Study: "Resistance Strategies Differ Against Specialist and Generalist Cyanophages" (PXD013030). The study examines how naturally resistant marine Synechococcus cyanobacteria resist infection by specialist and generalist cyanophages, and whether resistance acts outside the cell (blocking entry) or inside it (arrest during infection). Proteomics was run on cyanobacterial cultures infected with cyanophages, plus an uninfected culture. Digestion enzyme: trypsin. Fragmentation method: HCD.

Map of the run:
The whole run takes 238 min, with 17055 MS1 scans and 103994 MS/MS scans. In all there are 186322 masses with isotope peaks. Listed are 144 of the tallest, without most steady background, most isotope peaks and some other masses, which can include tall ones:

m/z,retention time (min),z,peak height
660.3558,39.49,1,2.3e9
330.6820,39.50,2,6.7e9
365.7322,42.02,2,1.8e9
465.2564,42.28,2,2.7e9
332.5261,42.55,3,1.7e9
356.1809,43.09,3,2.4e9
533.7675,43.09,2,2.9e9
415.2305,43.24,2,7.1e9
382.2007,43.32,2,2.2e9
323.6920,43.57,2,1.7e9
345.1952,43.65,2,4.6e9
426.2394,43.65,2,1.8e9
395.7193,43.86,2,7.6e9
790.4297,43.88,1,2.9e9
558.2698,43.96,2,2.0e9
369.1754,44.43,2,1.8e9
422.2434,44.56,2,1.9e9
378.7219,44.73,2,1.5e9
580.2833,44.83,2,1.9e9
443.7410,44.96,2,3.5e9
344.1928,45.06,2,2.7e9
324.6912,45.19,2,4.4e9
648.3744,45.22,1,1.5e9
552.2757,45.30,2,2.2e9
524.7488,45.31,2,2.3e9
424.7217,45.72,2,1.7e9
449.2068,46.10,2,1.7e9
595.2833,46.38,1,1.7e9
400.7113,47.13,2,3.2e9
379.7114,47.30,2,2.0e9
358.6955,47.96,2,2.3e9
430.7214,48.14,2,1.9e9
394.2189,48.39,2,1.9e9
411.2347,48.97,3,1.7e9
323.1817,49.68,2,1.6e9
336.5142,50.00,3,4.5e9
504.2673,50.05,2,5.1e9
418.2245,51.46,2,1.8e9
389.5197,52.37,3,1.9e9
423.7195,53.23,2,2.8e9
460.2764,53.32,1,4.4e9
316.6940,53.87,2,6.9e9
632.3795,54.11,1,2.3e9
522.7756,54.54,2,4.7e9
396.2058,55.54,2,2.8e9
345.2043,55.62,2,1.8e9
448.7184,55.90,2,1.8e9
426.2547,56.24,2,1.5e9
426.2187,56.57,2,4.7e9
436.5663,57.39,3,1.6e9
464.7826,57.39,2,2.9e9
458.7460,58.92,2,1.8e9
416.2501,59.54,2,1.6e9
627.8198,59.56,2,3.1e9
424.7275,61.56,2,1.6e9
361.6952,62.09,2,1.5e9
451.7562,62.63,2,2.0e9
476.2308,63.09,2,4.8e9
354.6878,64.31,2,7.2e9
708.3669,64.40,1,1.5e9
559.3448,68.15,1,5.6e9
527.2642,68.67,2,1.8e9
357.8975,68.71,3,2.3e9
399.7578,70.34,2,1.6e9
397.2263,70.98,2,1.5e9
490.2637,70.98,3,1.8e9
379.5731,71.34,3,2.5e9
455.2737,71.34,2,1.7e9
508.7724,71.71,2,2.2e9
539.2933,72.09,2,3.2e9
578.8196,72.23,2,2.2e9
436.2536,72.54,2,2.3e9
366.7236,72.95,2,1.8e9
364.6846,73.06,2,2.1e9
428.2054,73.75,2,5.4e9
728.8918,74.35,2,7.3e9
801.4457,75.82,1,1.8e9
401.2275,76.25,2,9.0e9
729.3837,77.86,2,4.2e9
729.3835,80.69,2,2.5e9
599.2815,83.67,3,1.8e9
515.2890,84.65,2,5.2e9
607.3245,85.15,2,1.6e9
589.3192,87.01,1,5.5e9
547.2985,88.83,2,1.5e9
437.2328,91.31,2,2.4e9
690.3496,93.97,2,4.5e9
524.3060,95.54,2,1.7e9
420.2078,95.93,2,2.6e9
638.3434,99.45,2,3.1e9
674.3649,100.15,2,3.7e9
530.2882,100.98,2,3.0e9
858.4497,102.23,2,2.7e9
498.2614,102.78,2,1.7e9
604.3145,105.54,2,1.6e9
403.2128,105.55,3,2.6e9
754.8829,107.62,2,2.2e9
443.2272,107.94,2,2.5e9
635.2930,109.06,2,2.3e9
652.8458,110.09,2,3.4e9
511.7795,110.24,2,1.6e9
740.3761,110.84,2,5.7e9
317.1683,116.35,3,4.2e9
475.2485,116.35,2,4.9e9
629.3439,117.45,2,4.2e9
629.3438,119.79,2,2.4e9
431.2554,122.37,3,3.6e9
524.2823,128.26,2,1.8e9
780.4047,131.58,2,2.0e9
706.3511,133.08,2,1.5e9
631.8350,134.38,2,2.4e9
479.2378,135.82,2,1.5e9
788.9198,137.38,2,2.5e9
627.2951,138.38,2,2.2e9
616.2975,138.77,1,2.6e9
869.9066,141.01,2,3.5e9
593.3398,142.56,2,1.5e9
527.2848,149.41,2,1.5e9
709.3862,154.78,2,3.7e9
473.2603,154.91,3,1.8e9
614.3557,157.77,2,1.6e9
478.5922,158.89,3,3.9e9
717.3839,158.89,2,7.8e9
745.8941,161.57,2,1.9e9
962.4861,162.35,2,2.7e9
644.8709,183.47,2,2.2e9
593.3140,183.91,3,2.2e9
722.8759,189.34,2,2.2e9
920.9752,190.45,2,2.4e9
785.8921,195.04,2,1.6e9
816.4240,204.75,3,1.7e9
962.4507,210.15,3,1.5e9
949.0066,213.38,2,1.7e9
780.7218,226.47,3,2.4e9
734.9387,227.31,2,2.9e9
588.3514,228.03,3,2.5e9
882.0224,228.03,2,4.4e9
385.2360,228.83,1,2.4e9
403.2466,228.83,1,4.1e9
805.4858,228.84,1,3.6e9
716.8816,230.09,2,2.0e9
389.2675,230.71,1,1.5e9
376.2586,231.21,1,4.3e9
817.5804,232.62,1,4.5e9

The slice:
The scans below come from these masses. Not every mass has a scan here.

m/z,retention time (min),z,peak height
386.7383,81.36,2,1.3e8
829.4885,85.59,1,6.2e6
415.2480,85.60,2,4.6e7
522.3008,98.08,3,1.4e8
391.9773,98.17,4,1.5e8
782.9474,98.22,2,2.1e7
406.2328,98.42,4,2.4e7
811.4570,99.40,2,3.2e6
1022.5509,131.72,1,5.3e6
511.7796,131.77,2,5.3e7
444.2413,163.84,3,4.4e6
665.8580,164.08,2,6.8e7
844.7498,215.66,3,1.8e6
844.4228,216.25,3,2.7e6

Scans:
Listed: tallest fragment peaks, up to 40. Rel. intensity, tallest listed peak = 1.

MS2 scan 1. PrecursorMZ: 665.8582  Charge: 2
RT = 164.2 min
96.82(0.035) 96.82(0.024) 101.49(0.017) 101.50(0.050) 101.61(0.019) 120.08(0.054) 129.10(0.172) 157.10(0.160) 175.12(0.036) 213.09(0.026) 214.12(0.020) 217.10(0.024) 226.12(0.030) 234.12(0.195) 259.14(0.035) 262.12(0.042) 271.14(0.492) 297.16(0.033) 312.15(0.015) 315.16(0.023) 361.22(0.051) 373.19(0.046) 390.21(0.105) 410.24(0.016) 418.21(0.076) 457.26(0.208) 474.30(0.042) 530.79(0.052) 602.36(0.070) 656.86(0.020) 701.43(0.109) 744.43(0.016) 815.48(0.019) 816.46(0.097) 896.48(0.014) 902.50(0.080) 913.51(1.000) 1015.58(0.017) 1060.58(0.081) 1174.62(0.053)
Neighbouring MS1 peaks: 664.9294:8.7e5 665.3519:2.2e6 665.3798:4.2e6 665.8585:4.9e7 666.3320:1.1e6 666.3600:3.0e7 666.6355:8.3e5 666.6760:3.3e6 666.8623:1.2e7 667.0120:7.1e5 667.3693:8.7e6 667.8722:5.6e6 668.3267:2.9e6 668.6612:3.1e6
Peak annotations:
175.12 y1
361.22 y3
474.30 y4
602.36 y5
701.43 y6
816.46 y7
913.51 y8
457.26 y8++
1060.58 y9
530.79 y9++
1174.62 y10
157.10 b2
271.14 b3
418.21 b4
896.48 y8-NH3
129.10 a2
390.21 a4
656.86 precursor-H2O++
213.09 int PD
214.12 int VN
234.12 int NF-CO
262.12 int NF
312.15 int PDV
120.08 F immonium
Candidates, best first: {"GVNFPDVQLSVR": "near certain, 99%"}

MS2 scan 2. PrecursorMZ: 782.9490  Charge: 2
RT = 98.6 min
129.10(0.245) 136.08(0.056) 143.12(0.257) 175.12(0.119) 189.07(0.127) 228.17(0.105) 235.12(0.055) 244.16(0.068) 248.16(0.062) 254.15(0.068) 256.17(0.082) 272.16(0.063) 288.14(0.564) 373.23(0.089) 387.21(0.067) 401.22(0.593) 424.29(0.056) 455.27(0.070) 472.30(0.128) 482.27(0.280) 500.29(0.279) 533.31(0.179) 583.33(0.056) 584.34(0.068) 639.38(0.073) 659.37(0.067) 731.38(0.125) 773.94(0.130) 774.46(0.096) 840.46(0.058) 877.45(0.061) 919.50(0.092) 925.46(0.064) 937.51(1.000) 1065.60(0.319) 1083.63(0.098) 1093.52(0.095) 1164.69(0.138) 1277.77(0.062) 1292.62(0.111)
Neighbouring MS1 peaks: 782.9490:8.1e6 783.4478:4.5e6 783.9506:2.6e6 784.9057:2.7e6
Peak annotations:
248.16 y2
482.27 y4
840.46 y8
937.51 y9
1065.60 y10
533.31 y10++
1277.77 y12
639.38 y12++
189.07 b2
288.14 b3
401.22 b4
500.29 b5
1083.63 b11
659.37 b13++
129.10 y1-H2O
919.50 y9-H2O
373.23 a4
472.30 a5
773.94 precursor-H2O++
228.17 int VK
235.12 int PH
Candidates, best first: {"GMVLVKPGSITPHTK": "near certain, 99%"}

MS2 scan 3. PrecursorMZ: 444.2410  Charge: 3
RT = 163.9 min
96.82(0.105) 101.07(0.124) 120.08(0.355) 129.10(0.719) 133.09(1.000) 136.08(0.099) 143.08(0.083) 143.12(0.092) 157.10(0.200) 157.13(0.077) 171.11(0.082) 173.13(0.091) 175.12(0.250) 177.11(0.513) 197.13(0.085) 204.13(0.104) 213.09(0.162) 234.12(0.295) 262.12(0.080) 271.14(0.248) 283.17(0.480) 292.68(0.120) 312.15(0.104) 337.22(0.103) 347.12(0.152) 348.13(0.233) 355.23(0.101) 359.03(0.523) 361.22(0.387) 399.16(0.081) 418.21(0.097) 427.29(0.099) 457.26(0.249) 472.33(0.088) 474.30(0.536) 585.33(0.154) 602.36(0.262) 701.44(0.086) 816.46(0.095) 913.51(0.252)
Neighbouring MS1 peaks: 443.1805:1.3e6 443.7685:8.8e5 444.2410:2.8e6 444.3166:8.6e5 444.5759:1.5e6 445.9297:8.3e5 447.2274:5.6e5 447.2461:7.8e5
Same neutral mass as scan 1, in a different charge state and at about the same time. Recurring here: that scan's y1, y3, y4, y5, y6, y7, y8 and y8++.
Peak annotations:
175.12 y1
361.22 y3
474.30 y4
602.36 y5
701.44 y6
816.46 y7
913.51 y8
457.26 y8++
157.10 b2
271.14 b3
418.21 b4
585.33 y5-NH3
292.68 y5-H2O++
129.10 a2
213.09 int PD
234.12 int NF-CO
262.12 int NF
312.15 int PDV
101.07 Q immonium
120.08 F immonium
Candidates, best first: {"GVNFPDVQLSVR": "near certain, 99%"}

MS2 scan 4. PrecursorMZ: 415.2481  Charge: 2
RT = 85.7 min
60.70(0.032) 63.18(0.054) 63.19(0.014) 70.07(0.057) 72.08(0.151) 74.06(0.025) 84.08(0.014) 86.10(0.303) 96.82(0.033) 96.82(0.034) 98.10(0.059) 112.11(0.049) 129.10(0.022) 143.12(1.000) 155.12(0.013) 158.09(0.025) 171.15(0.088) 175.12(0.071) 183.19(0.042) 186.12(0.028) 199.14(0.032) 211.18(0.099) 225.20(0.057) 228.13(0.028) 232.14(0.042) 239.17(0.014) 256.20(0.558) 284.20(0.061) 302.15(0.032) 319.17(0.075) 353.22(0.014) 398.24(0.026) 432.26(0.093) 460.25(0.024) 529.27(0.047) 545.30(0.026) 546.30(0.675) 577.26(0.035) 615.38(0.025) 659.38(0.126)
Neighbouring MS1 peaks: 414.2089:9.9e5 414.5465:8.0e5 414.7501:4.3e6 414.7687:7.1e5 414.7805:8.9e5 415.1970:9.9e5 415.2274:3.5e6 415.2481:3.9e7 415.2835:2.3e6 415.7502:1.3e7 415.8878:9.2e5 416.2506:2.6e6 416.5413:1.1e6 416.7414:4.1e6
Peak annotations:
175.12 y1
232.14 y2
319.17 y3
432.26 y4
546.30 y5
659.38 y6
284.20 b2
398.24 b3
158.09 y1-NH3
302.15 y3-NH3
529.27 y5-NH3
143.12 a1
256.20 a2
228.13 int IN
86.10 L/I immonium
Candidates, best first: {"[Carbamidomethyl]-LINLSGR": "very likely, 85%"}

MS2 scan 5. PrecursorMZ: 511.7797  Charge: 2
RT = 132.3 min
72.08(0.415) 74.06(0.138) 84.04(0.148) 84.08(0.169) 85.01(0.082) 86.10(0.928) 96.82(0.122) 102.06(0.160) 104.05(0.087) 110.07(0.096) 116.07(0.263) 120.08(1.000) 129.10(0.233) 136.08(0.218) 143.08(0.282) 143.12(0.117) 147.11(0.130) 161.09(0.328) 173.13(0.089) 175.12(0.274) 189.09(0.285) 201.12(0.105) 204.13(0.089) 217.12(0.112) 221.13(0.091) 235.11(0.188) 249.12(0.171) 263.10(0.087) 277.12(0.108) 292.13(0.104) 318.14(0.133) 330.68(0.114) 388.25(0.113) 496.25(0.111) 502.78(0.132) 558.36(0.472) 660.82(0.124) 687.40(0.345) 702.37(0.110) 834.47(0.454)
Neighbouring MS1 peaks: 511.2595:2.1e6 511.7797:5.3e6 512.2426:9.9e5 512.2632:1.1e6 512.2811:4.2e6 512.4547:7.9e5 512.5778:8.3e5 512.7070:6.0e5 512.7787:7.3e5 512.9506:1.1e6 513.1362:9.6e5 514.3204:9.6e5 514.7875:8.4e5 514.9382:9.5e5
Peak annotations:
147.11 y1
388.25 y4
558.36 y6
687.40 y7
834.47 y8
189.09 b2
129.10 y1-H2O
318.14 b3-H2O
161.09 a2
502.78 precursor-H2O++
221.13 int TF-CO
249.12 int TF
277.12 int FE
74.06 T immonium
84.04 E-H2O immonium
84.08 K-NH3 immonium
86.10 L/I immonium
102.06 E immonium
120.08 F immonium
Candidates, best first: {"STFEGLGALK": "near certain, 99%"}

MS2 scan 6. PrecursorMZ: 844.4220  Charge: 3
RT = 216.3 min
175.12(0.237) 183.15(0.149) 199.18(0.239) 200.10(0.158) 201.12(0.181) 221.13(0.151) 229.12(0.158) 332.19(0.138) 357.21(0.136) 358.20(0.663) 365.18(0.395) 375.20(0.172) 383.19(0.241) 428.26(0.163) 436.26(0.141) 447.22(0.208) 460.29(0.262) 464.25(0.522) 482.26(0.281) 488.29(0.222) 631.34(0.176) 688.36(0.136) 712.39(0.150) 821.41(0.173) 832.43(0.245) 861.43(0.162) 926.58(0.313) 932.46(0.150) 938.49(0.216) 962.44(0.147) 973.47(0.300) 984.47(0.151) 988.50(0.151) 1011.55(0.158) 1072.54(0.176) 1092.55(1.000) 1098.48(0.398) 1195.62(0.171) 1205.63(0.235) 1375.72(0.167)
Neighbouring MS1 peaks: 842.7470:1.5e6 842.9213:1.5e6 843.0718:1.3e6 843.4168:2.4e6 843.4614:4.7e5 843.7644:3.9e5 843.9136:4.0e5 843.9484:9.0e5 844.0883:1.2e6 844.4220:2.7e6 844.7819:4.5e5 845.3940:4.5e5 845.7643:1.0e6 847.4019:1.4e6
Peak annotations:
175.12 y1
861.43 y7
932.46 y8
938.49 b10-H2O
Candidates, best first: {"GDVGTQVVLSIEAADGSADEVTLER": "toss-up, 60%"}

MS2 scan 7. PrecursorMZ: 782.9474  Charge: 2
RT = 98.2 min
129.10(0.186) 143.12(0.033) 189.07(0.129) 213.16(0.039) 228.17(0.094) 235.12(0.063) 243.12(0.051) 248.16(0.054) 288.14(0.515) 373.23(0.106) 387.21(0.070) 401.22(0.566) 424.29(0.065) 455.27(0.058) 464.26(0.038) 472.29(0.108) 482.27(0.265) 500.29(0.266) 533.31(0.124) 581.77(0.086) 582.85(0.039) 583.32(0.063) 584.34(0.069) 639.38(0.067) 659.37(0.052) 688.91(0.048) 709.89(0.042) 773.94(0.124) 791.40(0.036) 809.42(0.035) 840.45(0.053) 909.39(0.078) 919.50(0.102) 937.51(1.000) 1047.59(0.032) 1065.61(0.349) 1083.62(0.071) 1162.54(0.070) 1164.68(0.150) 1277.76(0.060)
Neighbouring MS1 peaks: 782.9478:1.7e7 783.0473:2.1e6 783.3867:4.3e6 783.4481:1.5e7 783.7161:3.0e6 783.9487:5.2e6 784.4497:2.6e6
Same precursor as scan 2 and at about the same time. The peaks in common include scan 2's y2, y4, y8, y9, y10, y10++, y12 and y12++.
Peak annotations:
248.16 y2
482.27 y4
583.32 y5
840.45 y8
937.51 y9
1065.61 y10
533.31 y10++
1164.68 y11
1277.76 y12
639.38 y12++
688.91 y13++
189.07 b2
288.14 b3
401.22 b4
500.29 b5
1083.62 b11
659.37 b13++
709.89 b14++
129.10 y1-H2O
464.26 y4-H2O
919.50 y9-H2O
1047.59 y10-H2O
373.23 a4
472.29 a5
773.94 precursor-H2O++
213.16 int VL
228.17 int VK
235.12 int PH
Candidates, best first: {"GMVLVKPGSITPHTK": "near certain, 99%"}

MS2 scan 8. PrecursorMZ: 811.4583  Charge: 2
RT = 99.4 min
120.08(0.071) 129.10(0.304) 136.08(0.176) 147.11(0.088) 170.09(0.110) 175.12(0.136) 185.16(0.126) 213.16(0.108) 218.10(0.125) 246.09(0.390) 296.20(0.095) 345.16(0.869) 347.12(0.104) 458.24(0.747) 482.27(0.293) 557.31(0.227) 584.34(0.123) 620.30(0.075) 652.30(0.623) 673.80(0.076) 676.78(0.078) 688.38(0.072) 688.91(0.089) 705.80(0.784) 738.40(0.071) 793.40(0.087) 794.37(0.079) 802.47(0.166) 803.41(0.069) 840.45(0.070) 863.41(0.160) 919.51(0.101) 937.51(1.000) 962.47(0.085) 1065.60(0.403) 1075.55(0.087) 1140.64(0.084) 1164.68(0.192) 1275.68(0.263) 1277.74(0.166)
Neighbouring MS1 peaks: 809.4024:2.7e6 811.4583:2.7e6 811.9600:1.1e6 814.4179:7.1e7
Compared with scan 2, this peptide measures about 57.02 Da heavier. Shared peaks include scan 2's y4, y8, y9 and y10. Shifted by that mass: that scan's b2 to 246.09, b3 to 345.16, b4 to 458.24, b5 to 557.31, b11 to 1140.64.
Peak annotations:
147.11 y1
482.27 y4
840.45 y8
937.51 y9
1065.60 y10
1164.68 y11
688.91 y13++
246.09 b2
345.16 b3
458.24 b4
557.31 b5
1140.64 b11
738.40 b14++
129.10 y1-H2O
218.10 a2
185.16 int VL-CO
213.16 int VL
Candidates, best first: {"[Carbamidomethyl]-GMVLVKPGSITPHTK": "likely, 70%"}

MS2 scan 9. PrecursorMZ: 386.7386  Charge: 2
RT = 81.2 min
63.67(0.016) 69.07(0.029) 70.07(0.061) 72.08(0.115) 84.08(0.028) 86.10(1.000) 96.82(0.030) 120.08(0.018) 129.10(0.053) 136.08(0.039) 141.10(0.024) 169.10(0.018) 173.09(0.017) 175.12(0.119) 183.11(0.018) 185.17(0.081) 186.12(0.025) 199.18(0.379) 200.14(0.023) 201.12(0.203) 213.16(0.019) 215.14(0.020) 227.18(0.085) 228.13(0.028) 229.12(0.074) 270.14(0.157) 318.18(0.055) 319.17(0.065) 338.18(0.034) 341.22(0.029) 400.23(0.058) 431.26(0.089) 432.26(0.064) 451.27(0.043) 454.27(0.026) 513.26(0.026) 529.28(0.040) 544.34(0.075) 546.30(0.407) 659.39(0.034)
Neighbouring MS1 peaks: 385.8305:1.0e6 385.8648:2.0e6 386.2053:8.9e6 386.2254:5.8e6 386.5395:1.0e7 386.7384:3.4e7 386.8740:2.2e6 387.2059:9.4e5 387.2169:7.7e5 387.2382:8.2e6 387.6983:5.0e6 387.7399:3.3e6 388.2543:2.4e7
Against scan 4, the neutral mass is about 57.02 Da lighter. Recurring here: that scan's y1, y3, y4, y5 and y6. Moved by the same mass: that scan's b2 to 227.18, b3 to 341.22.
Peak annotations:
175.12 y1
319.17 y3
432.26 y4
546.30 y5
659.39 y6
227.18 b2
341.22 b3
529.28 y5-NH3
199.18 a2
183.11 int LS-H2O
200.14 int IN-CO
201.12 int LS
228.13 int IN
86.10 L/I immonium
Candidates, best first: {"LINLSGR": "near certain, 99%"}

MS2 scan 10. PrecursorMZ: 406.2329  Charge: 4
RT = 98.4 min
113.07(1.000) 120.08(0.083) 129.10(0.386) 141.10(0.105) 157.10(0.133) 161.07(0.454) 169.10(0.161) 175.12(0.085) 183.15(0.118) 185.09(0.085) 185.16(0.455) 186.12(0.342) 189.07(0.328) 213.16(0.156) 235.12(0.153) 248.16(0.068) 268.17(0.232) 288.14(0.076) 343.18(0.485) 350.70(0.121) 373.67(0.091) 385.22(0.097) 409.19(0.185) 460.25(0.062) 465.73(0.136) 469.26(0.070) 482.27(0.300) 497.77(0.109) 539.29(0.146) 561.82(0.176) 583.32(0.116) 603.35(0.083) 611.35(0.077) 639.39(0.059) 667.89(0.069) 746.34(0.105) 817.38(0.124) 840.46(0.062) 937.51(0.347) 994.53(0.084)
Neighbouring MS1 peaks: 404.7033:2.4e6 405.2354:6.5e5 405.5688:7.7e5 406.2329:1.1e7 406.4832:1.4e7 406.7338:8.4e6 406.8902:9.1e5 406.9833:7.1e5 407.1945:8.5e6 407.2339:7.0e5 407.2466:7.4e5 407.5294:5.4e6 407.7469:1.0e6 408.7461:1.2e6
Against scan 2, this peptide measures about 57.02 Da heavier. Recurring here: that scan's b2, b3, y2, y4, y8 and y9. Shifted by that mass, divided by the ion's charge: scan 2's y10++ to 561.82, y12++ to 667.89.
Peak annotations:
248.16 y2
385.22 y3
482.27 y4
583.32 y5
840.46 y8
937.51 y9
469.26 y9++
561.82 y10++
611.35 y11++
667.89 y12++
189.07 b2
288.14 b3
129.10 y1-H2O
460.25 y9-H2O++
161.07 a2
Candidates, best first: {"GMVLVK[Carbamidomethyl]PGSITPHTK": "likely, 70%"}

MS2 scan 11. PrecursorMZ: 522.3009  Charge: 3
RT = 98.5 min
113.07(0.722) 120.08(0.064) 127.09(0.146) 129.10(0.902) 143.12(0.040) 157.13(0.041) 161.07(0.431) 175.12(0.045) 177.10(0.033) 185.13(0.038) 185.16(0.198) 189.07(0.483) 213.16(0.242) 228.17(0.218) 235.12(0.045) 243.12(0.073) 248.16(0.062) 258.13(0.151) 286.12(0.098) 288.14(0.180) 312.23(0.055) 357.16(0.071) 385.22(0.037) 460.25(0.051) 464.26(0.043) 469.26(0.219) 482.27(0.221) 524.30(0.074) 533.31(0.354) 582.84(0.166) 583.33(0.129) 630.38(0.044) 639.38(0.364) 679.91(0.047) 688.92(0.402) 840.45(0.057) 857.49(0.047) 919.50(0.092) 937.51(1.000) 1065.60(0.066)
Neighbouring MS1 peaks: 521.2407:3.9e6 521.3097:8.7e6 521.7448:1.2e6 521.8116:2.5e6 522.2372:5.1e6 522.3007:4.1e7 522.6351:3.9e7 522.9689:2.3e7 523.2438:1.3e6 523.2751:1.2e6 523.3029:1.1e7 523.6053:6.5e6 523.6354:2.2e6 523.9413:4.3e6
The same neutral mass as scan 7, in a different charge state and at about the same time. Shared peaks include that scan's y2, y4, y8, y9, y10, y10++, y12++ and y13++.
Peak annotations:
248.16 y2
385.22 y3
482.27 y4
840.45 y8
937.51 y9
469.26 y9++
1065.60 y10
533.31 y10++
582.84 y11++
639.38 y12++
688.92 y13++
189.07 b2
288.14 b3
129.10 y1-H2O
464.26 y4-H2O
919.50 y9-H2O
460.25 y9-H2O++
524.30 y10-H2O++
630.38 y12-H2O++
679.91 y13-H2O++
161.07 a2
185.16 int VL-CO
213.16 int VL
228.17 int VK
312.23 int VLV
Candidates, best first: {"GMVLVKPGSITPHTK": "near certain, 99%"}

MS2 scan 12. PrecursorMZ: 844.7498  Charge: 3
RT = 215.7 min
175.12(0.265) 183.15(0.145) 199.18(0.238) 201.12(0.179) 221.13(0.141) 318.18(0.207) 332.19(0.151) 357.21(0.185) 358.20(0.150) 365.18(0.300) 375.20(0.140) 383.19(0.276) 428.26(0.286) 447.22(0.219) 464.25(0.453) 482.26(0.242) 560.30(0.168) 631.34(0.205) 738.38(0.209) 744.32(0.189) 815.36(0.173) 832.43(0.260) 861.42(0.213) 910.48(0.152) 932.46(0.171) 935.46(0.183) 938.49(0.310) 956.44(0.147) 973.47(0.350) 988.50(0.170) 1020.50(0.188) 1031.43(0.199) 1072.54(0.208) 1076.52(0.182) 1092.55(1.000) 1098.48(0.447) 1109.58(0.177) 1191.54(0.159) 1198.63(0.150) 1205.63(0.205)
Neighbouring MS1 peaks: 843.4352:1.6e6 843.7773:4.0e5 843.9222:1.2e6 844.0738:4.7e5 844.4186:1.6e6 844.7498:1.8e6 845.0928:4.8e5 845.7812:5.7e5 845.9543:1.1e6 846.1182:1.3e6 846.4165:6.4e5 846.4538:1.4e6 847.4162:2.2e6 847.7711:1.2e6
Peak annotations:
175.12 y1
861.42 y7
932.46 y8
1076.52 y10
1191.54 y11
1198.63 b12
738.38 b8-H2O
938.49 b10-H2O
Candidates, best first: {"GDVGTQVVLSIEAADGSADEVTLER as its M+1 isotope": "very likely, 85%"}

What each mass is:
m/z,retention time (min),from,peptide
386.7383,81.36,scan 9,LINLSGR
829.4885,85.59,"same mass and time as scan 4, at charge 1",[Carbamidomethyl]-LINLSGR
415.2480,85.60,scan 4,[Carbamidomethyl]-LINLSGR
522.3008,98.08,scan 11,GMVLVKPGSITPHTK
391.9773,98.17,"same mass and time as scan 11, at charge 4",GMVLVKPGSITPHTK
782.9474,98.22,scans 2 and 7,GMVLVKPGSITPHTK
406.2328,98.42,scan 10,GMVLVK[Carbamidomethyl]PGSITPHTK (uncertain)
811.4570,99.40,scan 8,[Carbamidomethyl]-GMVLVKPGSITPHTK (uncertain)
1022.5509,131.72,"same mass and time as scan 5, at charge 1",STFEGLGALK
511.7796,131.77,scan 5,STFEGLGALK
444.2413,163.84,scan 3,GVNFPDVQLSVR
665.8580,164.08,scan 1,GVNFPDVQLSVR
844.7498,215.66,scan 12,GDVGTQVVLSIEAADGSADEVTLER as its M+1 isotope
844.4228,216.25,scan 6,GDVGTQVVLSIEAADGSADEVTLER (uncertain)